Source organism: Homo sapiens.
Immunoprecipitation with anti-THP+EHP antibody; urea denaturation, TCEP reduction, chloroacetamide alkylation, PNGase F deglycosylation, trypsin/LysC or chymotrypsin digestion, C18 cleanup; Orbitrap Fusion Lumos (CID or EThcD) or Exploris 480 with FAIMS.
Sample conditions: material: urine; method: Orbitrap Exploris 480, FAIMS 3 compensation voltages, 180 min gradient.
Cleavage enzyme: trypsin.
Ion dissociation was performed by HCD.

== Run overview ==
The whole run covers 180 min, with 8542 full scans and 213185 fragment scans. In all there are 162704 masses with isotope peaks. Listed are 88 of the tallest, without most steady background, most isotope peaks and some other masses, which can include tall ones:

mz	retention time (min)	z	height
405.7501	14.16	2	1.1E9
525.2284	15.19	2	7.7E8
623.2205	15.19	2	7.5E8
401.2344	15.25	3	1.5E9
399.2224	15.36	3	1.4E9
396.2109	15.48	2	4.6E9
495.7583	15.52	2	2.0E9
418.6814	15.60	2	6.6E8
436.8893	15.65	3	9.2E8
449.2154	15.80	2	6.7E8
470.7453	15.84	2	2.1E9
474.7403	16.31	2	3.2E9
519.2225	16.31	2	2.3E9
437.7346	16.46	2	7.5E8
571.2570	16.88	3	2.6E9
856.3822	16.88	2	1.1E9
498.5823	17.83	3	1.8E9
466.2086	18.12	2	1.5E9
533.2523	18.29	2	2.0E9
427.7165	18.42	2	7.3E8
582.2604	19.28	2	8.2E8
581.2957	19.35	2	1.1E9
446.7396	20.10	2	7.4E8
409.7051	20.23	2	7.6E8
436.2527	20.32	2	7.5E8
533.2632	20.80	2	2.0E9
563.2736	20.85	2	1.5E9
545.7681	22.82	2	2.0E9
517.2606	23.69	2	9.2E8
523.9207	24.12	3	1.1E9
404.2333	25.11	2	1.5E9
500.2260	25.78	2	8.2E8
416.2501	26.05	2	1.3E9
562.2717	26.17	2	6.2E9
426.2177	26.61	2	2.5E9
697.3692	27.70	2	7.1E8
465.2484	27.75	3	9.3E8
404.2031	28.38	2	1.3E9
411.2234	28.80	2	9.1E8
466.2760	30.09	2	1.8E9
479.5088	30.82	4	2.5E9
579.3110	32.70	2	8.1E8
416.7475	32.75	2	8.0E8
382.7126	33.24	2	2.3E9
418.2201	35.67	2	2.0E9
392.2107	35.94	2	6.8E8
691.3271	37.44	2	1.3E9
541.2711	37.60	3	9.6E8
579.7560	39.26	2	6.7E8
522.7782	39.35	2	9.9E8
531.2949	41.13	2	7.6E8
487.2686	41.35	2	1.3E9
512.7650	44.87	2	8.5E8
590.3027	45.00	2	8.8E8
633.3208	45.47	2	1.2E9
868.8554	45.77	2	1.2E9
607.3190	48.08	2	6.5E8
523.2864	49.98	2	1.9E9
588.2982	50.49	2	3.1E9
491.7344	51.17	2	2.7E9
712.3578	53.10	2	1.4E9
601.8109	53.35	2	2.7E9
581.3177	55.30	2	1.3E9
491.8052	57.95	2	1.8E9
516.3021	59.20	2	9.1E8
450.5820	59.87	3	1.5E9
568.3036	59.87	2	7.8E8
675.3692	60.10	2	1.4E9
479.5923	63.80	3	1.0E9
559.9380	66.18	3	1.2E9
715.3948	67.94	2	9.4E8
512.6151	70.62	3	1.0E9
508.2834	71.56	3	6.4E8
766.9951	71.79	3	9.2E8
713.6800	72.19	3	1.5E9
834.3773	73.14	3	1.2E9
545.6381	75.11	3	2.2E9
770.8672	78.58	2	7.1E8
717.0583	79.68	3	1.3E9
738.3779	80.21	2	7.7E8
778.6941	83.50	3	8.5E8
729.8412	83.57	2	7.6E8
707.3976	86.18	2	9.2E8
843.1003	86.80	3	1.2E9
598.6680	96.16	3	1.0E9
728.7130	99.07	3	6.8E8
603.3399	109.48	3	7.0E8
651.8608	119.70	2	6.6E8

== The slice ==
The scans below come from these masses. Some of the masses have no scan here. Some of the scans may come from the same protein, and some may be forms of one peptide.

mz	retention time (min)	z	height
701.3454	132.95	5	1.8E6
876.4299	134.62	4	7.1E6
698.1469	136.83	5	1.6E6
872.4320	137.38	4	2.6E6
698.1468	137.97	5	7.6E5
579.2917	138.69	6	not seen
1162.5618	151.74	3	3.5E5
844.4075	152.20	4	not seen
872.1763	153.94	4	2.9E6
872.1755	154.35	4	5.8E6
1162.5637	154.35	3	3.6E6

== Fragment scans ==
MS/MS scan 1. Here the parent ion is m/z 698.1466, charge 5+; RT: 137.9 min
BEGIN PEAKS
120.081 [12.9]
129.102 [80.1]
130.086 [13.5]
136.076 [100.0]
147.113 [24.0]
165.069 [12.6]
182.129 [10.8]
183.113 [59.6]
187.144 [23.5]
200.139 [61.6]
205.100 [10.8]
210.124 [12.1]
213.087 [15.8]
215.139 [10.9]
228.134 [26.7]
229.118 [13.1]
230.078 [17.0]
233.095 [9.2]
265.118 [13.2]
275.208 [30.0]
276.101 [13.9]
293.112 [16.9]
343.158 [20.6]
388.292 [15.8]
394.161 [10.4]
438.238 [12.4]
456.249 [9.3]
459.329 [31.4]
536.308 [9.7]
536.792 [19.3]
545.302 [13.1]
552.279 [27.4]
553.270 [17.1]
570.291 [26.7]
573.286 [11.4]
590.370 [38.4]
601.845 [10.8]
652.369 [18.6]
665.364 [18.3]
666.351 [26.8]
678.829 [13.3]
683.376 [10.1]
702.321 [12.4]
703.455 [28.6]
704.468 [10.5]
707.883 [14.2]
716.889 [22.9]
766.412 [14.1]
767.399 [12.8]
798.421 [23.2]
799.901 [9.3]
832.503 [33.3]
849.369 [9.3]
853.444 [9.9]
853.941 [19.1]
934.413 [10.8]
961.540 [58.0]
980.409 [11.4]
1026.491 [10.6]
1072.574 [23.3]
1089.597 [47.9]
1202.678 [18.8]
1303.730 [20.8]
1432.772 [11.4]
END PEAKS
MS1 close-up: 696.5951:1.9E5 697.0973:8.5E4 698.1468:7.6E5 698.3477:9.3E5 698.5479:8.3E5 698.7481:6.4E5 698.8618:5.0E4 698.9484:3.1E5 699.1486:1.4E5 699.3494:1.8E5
Top candidate: QVLDNLTMEKSDLEM(ox)QYETLQEELMALKK
Confidence: 90%
Also possible: QVLDNLTM(ox)EKSDLEMQYETLQEELMALKK (5%)
Source protein: Keratin, type I cytoskeletal 9 (KRT9, P35527) (or a close relative), a common contaminant
Fragment matches for the first candidate: 129.102 y1-H2O, 130.086 y1-NH3, 136.076 immonium Y, 147.113 y1, 187.144 internal LT-CO, 200.139 a2, 205.100 internal TM-CO, 210.124 b2-H2O, 215.139 internal LT, 228.134 b2, 229.118 internal LD, 230.078 internal DN, 233.095 internal TM, 265.118 internal YE-CO, 275.208 y2, 276.101 internal M(ox)Q, 293.112 internal YE, 388.292 y3, 394.161 internal YET, 438.238 b4-H2O, 456.249 b4, 459.329 y4, 536.792 y9-NH3++, 545.302 y9++, 552.279 b5-H2O, 570.291 b5, 590.370 y5, 601.845 y10++, 652.369 y11++, 665.364 b6-H2O, 666.351 b6-NH3, 678.829 b12-H2O++, 683.376 b6, 703.455 y6, 707.883 y12-H2O++, 716.889 y12++, 766.412 b7-H2O, 767.399 b7-NH3, 798.421 y13++, 832.503 y7, 853.444 y14-H2O++, 853.941 y14-NH3++, 961.540 y8, 1026.491 b9-H2O, 1072.574 y9-NH3, 1089.597 y9, 1202.678 y10, 1303.730 y11, 1432.772 y12

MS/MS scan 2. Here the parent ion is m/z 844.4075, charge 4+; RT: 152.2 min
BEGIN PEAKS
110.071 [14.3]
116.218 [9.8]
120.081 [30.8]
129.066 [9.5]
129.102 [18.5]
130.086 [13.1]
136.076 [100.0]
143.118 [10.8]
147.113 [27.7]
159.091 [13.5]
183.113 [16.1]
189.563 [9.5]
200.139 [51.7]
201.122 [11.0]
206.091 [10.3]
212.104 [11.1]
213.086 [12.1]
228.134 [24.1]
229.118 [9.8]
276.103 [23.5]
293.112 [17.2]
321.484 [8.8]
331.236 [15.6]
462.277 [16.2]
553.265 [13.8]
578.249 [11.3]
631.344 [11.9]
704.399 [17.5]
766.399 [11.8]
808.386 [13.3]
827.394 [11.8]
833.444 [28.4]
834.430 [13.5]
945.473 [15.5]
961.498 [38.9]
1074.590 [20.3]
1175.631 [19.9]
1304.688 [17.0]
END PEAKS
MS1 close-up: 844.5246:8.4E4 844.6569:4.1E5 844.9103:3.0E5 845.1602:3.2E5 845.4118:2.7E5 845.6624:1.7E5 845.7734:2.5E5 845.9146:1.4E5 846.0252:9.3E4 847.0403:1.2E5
Top candidate: QVLDNLTM(ox)EKSDLEM(ox)QYETLQEELMALK
Confidence: 90%
Also possible: none
Source protein: Keratin, type I cytoskeletal 9 (KRT9, P35527) (or a close relative), a common contaminant
Fragment matches: 129.102 y1-H2O, 130.086 y1-NH3, 136.076 immonium Y, 147.113 y1, 200.139 a2, 201.122 internal LD-CO, 228.134 b2, 229.118 internal LD, 276.103 internal M(ox)Q, 293.112 internal YE, 331.236 y3, 462.277 y4, 553.265 b5-NH3, 704.399 y6, 766.399 b7-H2O, 808.386 b14-NH3++, 833.444 y7, 961.498 y8, 1074.590 y9, 1175.631 y10, 1304.688 y11

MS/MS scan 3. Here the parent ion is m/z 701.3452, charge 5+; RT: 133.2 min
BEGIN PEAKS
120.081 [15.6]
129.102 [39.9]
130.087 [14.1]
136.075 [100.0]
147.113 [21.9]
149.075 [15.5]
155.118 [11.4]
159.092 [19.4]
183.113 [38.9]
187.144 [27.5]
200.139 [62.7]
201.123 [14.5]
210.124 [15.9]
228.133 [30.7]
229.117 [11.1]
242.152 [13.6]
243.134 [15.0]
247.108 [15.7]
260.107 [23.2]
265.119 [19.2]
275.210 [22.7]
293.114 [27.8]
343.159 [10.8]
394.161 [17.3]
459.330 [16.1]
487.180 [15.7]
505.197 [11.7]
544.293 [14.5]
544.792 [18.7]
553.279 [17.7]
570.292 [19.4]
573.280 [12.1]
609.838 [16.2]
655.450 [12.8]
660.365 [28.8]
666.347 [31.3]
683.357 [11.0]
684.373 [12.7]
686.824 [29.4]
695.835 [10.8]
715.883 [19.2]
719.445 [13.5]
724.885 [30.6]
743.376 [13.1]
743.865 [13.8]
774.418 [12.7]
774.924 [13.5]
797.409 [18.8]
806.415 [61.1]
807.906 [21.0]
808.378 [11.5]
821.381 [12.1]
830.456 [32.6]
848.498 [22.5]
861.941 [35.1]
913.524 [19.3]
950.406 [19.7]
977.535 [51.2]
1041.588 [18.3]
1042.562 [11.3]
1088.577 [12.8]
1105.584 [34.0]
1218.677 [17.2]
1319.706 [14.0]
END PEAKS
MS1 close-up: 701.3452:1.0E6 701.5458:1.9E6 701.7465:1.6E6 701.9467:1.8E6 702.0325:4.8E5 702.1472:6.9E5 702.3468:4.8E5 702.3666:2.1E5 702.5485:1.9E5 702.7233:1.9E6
Compared with scan 1, the neutral mass is about 15.99 Da heavier. Shared peaks include that scan's b2, b5, y1, y2 and y4. Moved by the same mass: scan 1's y6 to 719.445, y7 to 848.498, y8 to 977.535, y9 to 1105.584, y10 to 1218.677.
Top candidate: QVLDNLTM(ox)EKSDLEMQYETLQEELM(ox)ALKK
Confidence: 85%
Also possible: QVLDNLTMEKSDLEM(ox)QYETLQEELM(ox)ALKK (10%)
Source protein: Keratin, type I cytoskeletal 9 (KRT9, P35527) (or a close relative), a common contaminant
Fragment matches for the first candidate: 129.102 y1-H2O, 130.087 y1-NH3, 136.075 immonium Y, 147.113 y1, 200.139 a2, 201.123 internal LD-CO, 210.124 b2-H2O, 228.133 b2, 229.117 internal LD, 242.152 internal LQ, 243.134 internal LE, 260.107 internal MQ, 265.119 internal YE-CO, 275.210 y2, 293.114 internal YE, 343.159 internal LDN, 394.161 internal YET, 459.330 y4, 544.293 y9-H2O++, 544.792 y9-NH3++, 570.292 b5, 609.838 y10++, 655.450 y6-CH4SO, 660.365 y11++, 666.347 b6-NH3, 686.824 b12-H2O++, 695.835 b12++, 715.883 y12-H2O++, 719.445 y6, 724.885 y12++, 743.376 y18+++, 743.865 b13-NH3++, 774.418 y13-CH4SO++, 774.924 y13-CH4SO++ isotope, 797.409 y13-H2O++, 806.415 y13++, 808.378 b14-NH3++, 848.498 y7, 861.941 y14-NH3++, 977.535 y8, 1041.588 y9-CH4SO, 1088.577 y9-NH3, 1105.584 y9, 1218.677 y10, 1319.706 y11

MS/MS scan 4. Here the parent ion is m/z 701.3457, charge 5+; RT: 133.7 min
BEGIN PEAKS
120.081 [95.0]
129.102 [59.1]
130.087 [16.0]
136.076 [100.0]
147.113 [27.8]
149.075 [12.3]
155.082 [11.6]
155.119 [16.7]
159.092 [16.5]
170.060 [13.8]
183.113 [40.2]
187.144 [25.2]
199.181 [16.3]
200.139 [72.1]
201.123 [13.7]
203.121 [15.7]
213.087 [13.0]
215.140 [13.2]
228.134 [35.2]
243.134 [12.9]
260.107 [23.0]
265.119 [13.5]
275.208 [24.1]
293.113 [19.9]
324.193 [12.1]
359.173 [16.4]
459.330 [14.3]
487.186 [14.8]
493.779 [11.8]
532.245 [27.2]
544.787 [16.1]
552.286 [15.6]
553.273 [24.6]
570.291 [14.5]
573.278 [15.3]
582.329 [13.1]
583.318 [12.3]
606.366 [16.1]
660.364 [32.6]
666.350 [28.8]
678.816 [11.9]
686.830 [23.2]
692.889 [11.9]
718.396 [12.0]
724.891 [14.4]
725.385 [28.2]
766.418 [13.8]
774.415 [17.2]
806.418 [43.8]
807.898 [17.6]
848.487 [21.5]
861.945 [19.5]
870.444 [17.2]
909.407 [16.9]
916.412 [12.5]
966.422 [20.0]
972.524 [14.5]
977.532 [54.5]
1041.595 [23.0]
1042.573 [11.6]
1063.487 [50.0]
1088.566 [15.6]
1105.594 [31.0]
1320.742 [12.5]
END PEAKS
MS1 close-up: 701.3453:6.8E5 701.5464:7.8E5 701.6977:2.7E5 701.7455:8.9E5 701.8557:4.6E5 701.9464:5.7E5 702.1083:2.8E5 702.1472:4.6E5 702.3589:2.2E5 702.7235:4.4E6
Top candidate: QVLDNLTMEKSDLEM(ox)QYETLQEELM(ox)ALKK
Confidence: 45%
Also possible: QVLDNLTM(ox)EKSDLEMQYETLQEELM(ox)ALKK (45%)
Source protein: Keratin, type I cytoskeletal 9 (KRT9, P35527) (or a close relative), a common contaminant
Fragment matches for the first candidate: 129.102 y1-H2O, 130.087 y1-NH3, 136.076 immonium Y, 147.113 y1, 187.144 internal LT-CO, 200.139 a2, 215.140 internal LT, 228.134 b2, 243.134 internal LE, 265.119 internal YE-CO, 275.208 y2, 293.113 internal YE, 324.193 b3-NH3, 459.330 y4, 544.787 y9-NH3++, 552.286 b5-H2O, 570.291 b5, 606.366 y5, 660.364 y11++, 666.350 b6-NH3, 692.889 y12-CH4SO++, 724.891 y12++, 766.418 b7-H2O, 774.415 y13-CH4SO++, 806.418 y13++, 848.487 y7, 861.945 y14-NH3++, 870.444 y14++, 977.532 y8, 1041.595 y9-CH4SO, 1088.566 y9-NH3, 1105.594 y9

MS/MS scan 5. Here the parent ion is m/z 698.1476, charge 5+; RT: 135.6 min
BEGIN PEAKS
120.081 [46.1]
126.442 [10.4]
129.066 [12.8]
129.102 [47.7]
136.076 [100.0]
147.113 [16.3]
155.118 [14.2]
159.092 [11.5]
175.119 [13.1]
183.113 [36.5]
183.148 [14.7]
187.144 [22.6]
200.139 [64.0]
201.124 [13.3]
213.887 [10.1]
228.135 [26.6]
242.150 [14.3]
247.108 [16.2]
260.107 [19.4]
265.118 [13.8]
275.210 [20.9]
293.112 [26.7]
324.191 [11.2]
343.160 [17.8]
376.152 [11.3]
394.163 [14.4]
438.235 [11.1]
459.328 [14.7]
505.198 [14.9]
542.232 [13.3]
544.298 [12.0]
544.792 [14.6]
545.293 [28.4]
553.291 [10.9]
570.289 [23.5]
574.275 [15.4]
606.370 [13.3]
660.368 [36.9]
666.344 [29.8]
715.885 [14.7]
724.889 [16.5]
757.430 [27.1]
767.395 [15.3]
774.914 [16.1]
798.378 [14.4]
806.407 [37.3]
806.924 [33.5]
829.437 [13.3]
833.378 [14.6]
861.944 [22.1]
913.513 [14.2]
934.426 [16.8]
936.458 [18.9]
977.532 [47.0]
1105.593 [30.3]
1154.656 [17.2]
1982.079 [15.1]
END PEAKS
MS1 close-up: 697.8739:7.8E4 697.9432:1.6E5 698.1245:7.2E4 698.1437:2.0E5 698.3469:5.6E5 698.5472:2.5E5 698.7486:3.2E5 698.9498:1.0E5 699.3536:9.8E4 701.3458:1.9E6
Same precursor as scan 1, but 2 min earlier. A modification may sit on another residue here, which would move the fragments between the two sites. Recurring here: that scan's b2, b5, y1, y2 and y4.
Top candidate: QVLDNLTMEKSDLEMQYETLQEELM(ox)ALKK
Confidence: 90%
Also possible: none
Source protein: Keratin, type I cytoskeletal 9 (KRT9, P35527) (or a close relative), a common contaminant
Fragment matches: 129.102 y1-H2O, 136.076 immonium Y, 147.113 y1, 200.139 a2, 228.135 b2, 242.150 internal LQ, 260.107 internal MQ, 265.118 internal YE-CO, 275.210 y2, 293.112 internal YE, 324.191 b3-NH3, 343.160 internal LDN, 376.152 internal YET-H2O, 394.163 internal YET, 438.235 b4-H2O, 459.328 y4, 544.298 y9-H2O++, 544.792 y9-NH3++, 570.289 b5, 606.370 y5, 660.368 y11++, 666.344 b6-NH3, 715.885 y12-H2O++, 724.889 y12++, 767.395 b7-NH3, 861.944 y14-NH3++, 977.532 y8, 1105.593 y9

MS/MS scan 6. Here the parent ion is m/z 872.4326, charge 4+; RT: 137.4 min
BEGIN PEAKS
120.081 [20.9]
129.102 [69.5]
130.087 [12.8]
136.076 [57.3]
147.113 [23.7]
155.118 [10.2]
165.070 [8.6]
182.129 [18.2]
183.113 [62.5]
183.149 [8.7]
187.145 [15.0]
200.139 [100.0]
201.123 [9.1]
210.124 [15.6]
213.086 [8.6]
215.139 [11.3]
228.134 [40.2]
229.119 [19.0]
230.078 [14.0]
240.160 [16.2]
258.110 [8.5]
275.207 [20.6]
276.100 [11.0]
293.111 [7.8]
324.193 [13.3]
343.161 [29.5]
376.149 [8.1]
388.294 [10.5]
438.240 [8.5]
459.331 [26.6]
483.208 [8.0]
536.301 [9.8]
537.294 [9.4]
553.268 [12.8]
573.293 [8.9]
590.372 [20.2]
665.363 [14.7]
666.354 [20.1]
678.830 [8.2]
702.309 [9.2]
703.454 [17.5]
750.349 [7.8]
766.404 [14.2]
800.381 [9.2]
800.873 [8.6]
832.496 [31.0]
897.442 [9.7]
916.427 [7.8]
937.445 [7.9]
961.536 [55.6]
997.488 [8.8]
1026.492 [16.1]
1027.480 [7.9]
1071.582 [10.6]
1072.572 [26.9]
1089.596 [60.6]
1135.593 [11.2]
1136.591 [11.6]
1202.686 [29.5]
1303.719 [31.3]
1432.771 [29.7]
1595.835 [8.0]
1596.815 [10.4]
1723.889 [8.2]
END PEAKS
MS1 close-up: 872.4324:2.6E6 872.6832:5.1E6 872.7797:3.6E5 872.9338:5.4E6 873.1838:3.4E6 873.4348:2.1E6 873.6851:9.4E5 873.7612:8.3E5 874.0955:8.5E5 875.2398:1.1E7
The same neutral mass as scan 5, at another charge, but 2 min later. A modification may sit on another residue here, which would move the fragments between the two sites. Shared peaks include scan 5's b2, y1, y2 and y4.
Top candidate: QVLDNLTMEKSDLEM(ox)QYETLQEELMALKK
Confidence: 95%
Also possible: none
Source protein: Keratin, type I cytoskeletal 9 (KRT9, P35527) (or a close relative), a common contaminant
Fragment matches: 129.102 y1-H2O, 130.087 y1-NH3, 136.076 immonium Y, 147.113 y1, 187.145 internal LT-CO, 200.139 a2, 201.123 internal LD-CO, 210.124 b2-H2O, 215.139 internal LT, 228.134 b2, 229.119 internal LD, 230.078 internal DN, 258.110 internal QE, 275.207 y2, 276.100 internal M(ox)Q, 293.111 internal YE, 324.193 b3-NH3, 343.161 internal LDN, 388.294 y3, 459.331 y4, 536.301 y9-H2O++, 590.372 y5, 665.363 b6-H2O, 678.830 b12-H2O++, 703.454 y6, 766.404 b7-H2O, 800.381 b14-NH3++, 832.496 y7, 897.442 b8-H2O, 937.445 b16-H2O++, 961.536 y8, 1026.492 b9-H2O, 1027.480 b9-NH3, 1071.582 y9-H2O, 1072.572 y9-NH3, 1089.596 y9, 1202.686 y10, 1303.719 y11, 1432.771 y12, 1595.835 y13, 1723.889 y14

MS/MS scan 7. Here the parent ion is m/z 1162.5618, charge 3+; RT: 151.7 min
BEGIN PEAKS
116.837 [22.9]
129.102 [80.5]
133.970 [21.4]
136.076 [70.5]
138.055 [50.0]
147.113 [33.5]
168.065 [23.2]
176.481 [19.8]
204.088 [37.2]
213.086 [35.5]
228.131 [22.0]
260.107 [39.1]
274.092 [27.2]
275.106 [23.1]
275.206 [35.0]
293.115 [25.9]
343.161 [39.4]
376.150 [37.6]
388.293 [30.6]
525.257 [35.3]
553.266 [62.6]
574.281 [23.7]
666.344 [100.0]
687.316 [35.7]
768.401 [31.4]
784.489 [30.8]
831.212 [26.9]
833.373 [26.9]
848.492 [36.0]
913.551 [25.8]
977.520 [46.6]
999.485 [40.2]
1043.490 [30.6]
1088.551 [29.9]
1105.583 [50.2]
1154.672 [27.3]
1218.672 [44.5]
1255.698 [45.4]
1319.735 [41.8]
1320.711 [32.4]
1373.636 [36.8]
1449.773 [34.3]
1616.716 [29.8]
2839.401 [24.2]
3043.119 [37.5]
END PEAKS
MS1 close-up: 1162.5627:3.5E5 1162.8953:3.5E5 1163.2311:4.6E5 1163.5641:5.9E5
Relative to scan 1, the neutral mass is about 1.03 Da lighter. Shared peaks include that scan's y1, y2 and y3.
Top candidate: (pyro)-QVLDNLTM(ox)EKSDLEMQYETLQEELM(ox)ALKK
Confidence: 90%
Also possible: none
Source protein: Keratin, type I cytoskeletal 9 (KRT9, P35527) (or a close relative), a common contaminant
Fragment matches: 129.102 y1-H2O, 136.076 immonium Y, 147.113 y1, 260.107 internal MQ, 275.206 y2, 293.115 internal YE, 343.161 internal LDN, 388.293 y3, 553.266 b5, 666.344 b6, 687.316 b12++, 784.489 y7-CH4SO, 848.492 y7, 977.520 y8, 1043.490 b9, 1088.551 y9-NH3, 1105.583 y9, 1154.672 y10-CH4SO, 1218.672 y10, 1319.735 y11, 1373.636 b12

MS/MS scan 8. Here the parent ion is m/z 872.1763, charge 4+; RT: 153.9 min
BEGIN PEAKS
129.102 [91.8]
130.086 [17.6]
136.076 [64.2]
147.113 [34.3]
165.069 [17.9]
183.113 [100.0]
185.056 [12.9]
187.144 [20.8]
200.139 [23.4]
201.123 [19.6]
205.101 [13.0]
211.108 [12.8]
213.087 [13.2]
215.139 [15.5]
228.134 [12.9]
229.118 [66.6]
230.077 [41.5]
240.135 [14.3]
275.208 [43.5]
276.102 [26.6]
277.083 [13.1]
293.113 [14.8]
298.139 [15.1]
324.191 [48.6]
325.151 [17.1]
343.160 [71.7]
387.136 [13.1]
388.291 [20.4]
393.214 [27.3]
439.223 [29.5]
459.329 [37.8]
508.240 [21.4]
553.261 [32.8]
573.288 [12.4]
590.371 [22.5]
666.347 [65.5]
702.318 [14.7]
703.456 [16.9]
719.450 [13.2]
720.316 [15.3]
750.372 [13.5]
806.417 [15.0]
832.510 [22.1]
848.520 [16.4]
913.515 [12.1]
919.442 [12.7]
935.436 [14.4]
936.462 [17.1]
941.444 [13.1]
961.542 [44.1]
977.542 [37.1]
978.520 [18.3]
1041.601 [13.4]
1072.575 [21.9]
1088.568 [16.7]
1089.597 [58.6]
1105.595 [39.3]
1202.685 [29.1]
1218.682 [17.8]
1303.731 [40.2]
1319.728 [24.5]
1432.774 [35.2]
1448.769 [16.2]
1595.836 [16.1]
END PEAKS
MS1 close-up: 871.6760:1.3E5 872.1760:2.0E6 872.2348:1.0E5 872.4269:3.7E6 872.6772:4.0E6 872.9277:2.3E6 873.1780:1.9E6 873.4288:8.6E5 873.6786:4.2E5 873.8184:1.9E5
Same neutral mass as scan 7, at another charge, but 2 min later. A modification may sit on another residue here, which would move the fragments between the two sites. Shared peaks include that scan's b5, b6, y1, y2 and y3.
Top candidate: (pyro)-QVLDNLTM(ox)EKSDLEM(ox)QYETLQEELMALKK
Confidence: 98%
Also possible: none
Source protein: Keratin, type I cytoskeletal 9 (KRT9, P35527) (or a close relative), a common contaminant
Fragment matches: 129.102 y1-H2O, 130.086 y1-NH3, 136.076 immonium Y, 147.113 y1, 183.113 a2, 187.144 internal LT-CO, 200.139 internal NL-CO, 201.123 internal LD-CO, 211.108 b2, 215.139 internal LT, 228.134 internal NL, 229.118 internal LD, 230.077 internal DN, 275.208 y2, 276.102 internal M(ox)Q, 293.113 internal YE, 324.191 b3, 343.160 internal LDN, 388.291 y3, 439.223 b4, 459.329 y4, 553.261 b5, 590.371 y5, 666.347 b6, 703.456 y6, 750.372 b7-NH3, 961.542 y8, 1072.575 y9-NH3, 1089.597 y9, 1202.685 y10, 1303.731 y11, 1432.774 y12, 1595.836 y13

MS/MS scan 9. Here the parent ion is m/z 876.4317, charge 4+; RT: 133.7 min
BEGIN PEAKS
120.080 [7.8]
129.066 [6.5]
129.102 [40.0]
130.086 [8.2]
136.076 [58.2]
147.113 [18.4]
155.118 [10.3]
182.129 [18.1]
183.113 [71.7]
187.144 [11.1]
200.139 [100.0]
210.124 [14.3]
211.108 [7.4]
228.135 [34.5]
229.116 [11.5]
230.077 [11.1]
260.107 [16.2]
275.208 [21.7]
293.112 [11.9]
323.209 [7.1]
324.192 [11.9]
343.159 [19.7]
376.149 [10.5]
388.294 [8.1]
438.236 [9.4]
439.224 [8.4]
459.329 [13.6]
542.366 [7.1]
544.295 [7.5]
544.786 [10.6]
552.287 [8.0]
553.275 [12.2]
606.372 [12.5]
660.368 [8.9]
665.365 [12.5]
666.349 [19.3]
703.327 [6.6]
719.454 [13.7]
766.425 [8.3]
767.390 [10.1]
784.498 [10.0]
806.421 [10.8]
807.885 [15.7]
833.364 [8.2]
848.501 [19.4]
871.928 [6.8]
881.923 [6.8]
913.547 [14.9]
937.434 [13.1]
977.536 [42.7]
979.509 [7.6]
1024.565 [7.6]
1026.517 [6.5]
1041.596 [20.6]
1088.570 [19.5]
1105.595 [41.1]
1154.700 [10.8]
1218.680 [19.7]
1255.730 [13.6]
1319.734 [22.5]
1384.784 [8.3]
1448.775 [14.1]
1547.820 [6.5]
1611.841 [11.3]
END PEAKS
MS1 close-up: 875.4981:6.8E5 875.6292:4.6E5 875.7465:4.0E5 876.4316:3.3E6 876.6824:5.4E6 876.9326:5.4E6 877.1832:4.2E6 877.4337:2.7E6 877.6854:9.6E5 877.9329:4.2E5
Same neutral mass as scan 3, in a different charge state. A modification may sit on another residue here, which would move the fragments between the two sites. Recurring here: scan 3's y6, y7, y8, y9, y10, y11, y11++ and y13++.
Top candidate: QVLDNLTMEKSDLEM(ox)QYETLQEELM(ox)ALKK
Confidence: 55%
Also possible: QVLDNLTM(ox)EKSDLEMQYETLQEELM(ox)ALKK (45%)
Source protein: Keratin, type I cytoskeletal 9 (KRT9, P35527) (or a close relative), a common contaminant
Fragment matches for the first candidate: 129.102 y1-H2O, 130.086 y1-NH3, 136.076 immonium Y, 147.113 y1, 200.139 a2, 210.124 b2-H2O, 211.108 b2-NH3, 228.135 b2, 230.077 internal DN, 275.208 y2, 293.112 internal YE, 323.209 b3-H2O, 324.192 b3-NH3, 343.159 internal LDN, 388.294 y3, 438.236 b4-H2O, 439.224 b4-NH3, 459.329 y4, 542.366 y5-CH4SO, 544.295 y9-H2O++, 544.786 y9-NH3++, 552.287 b5-H2O, 606.372 y5, 660.368 y11++, 665.365 b6-H2O, 666.349 b6-NH3, 719.454 y6, 767.390 b7-NH3, 784.498 y7-CH4SO, 806.421 y13++, 848.501 y7, 871.928 p-H2O++++, 937.434 b16-H2O++, 977.536 y8, 1041.596 y9-CH4SO, 1088.570 y9-NH3, 1105.595 y9, 1218.680 y10, 1255.730 y11-CH4SO, 1319.734 y11, 1448.775 y12, 1611.841 y13

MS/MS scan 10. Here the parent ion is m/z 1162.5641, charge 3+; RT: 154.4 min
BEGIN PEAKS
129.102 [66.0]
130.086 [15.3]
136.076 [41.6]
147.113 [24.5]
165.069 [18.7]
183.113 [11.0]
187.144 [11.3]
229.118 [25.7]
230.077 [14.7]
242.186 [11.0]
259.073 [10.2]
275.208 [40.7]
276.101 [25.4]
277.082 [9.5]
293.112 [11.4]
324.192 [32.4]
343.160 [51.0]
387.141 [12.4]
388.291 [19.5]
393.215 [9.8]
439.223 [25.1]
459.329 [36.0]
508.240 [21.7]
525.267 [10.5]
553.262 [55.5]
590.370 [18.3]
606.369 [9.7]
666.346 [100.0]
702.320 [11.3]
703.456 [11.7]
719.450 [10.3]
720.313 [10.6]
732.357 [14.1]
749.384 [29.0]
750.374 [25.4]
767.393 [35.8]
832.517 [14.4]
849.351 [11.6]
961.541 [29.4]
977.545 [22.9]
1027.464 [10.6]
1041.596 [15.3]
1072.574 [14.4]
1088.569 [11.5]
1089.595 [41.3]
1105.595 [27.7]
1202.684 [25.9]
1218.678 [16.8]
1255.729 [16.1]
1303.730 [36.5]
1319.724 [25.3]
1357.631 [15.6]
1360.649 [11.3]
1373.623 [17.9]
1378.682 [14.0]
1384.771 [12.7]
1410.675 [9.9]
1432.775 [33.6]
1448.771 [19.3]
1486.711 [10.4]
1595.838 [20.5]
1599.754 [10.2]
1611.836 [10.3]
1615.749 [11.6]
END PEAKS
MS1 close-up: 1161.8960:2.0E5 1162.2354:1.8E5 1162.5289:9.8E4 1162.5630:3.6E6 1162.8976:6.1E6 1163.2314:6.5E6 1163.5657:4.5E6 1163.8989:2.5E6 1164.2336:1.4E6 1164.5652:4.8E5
Same neutral mass as scan 8, in a different charge state and at about the same time. The peaks in common include that scan's y5, y6, y8, y9, y10, y11, y12 and y13.
Top candidate: (pyro)-QVLDNLTM(ox)EKSDLEM(ox)QYETLQEELMALKK
Confidence: 98%
Also possible: none
Source protein: Keratin, type I cytoskeletal 9 (KRT9, P35527) (or a close relative), a common contaminant
Fragment matches: 129.102 y1-H2O, 130.086 y1-NH3, 136.076 immonium Y, 147.113 y1, 183.113 a2, 229.118 internal LD, 230.077 internal DN, 242.186 internal LK, 275.208 y2, 276.101 internal M(ox)Q, 293.112 internal YE, 324.192 b3, 343.160 internal LDN, 388.291 y3, 439.223 b4, 459.329 y4, 525.267 a5, 553.262 b5, 590.370 y5, 666.346 b6, 703.456 y6, 749.384 b7-H2O, 750.374 b7-NH3, 767.393 b7, 961.541 y8, 1027.464 b17++, 1072.574 y9-NH3, 1089.595 y9, 1202.684 y10, 1303.730 y11, 1373.623 b12, 1378.682 y23-CH4SO++, 1410.675 y23++, 1432.775 y12, 1486.711 b13, 1595.838 y13, 1615.749 b14

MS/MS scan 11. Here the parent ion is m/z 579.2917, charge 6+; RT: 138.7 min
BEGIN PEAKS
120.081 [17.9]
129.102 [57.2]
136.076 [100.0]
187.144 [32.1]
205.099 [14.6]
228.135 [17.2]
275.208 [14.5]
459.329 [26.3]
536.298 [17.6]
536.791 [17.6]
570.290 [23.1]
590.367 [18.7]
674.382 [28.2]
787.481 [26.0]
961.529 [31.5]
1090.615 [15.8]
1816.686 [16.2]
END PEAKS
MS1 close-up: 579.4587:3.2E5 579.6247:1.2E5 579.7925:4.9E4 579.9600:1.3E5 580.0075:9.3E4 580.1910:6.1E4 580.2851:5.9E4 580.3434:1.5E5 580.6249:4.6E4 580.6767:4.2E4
Compared with scan 1, the neutral mass is about 15.99 Da lighter. Shared peaks include that scan's b2, b5, y2, y4, y5 and y8.
Top candidate: QVLDNLTMEKSDLEMQYETLQEELMALKK
Confidence: 60%
Also possible: none
Source protein: Keratin, type I cytoskeletal 9 (KRT9, P35527) (or a close relative), a common contaminant, if the peptide is right
Fragment matches: 129.102 y1-H2O, 136.076 immonium Y, 228.135 b2, 275.208 y2, 459.329 y4, 536.298 y9-H2O++, 536.791 y9-NH3++, 570.290 b5, 590.367 y5, 961.529 y8

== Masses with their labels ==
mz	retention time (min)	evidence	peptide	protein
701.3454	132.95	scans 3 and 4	QVLDNLTM(ox)EKSDLEMQYETLQEELM(ox)ALKK (site uncertain)	KRT9 (or a close relative), a contaminant
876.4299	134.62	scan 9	QVLDNLTMEKSDLEM(ox)QYETLQEELM(ox)ALKK (site uncertain)	KRT9 (or a close relative), a contaminant
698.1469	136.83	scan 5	QVLDNLTMEKSDLEMQYETLQEELM(ox)ALKK	KRT9 (or a close relative), a contaminant
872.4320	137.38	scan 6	QVLDNLTMEKSDLEM(ox)QYETLQEELMALKK	KRT9 (or a close relative), a contaminant
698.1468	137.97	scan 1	QVLDNLTMEKSDLEM(ox)QYETLQEELMALKK (site uncertain)	KRT9 (or a close relative), a contaminant
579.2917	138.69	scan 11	QVLDNLTMEKSDLEMQYETLQEELMALKK (uncertain)	KRT9 (or a close relative), a contaminant, if the peptide is right
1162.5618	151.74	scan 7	(pyro)-QVLDNLTM(ox)EKSDLEMQYETLQEELM(ox)ALKK	KRT9 (or a close relative), a contaminant
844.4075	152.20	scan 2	QVLDNLTM(ox)EKSDLEM(ox)QYETLQEELMALK	KRT9 (or a close relative), a contaminant
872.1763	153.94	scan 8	(pyro)-QVLDNLTM(ox)EKSDLEM(ox)QYETLQEELMALKK	KRT9 (or a close relative), a contaminant
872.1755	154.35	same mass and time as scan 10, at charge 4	(pyro)-QVLDNLTM(ox)EKSDLEM(ox)QYETLQEELMALKK	KRT9 (or a close relative), a contaminant
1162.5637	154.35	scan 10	(pyro)-QVLDNLTM(ox)EKSDLEM(ox)QYETLQEELMALKK	KRT9 (or a close relative), a contaminant

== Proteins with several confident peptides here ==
- Scans 1, 2, 3, 4, 5, 6, 7, 8, 9 and 10: 2 peptides of Keratin, type I cytoskeletal 9 (KRT9, P35527), a common contaminant. These scans cover residues 262-290 of its 623 residues. Scan 11 may belong here too.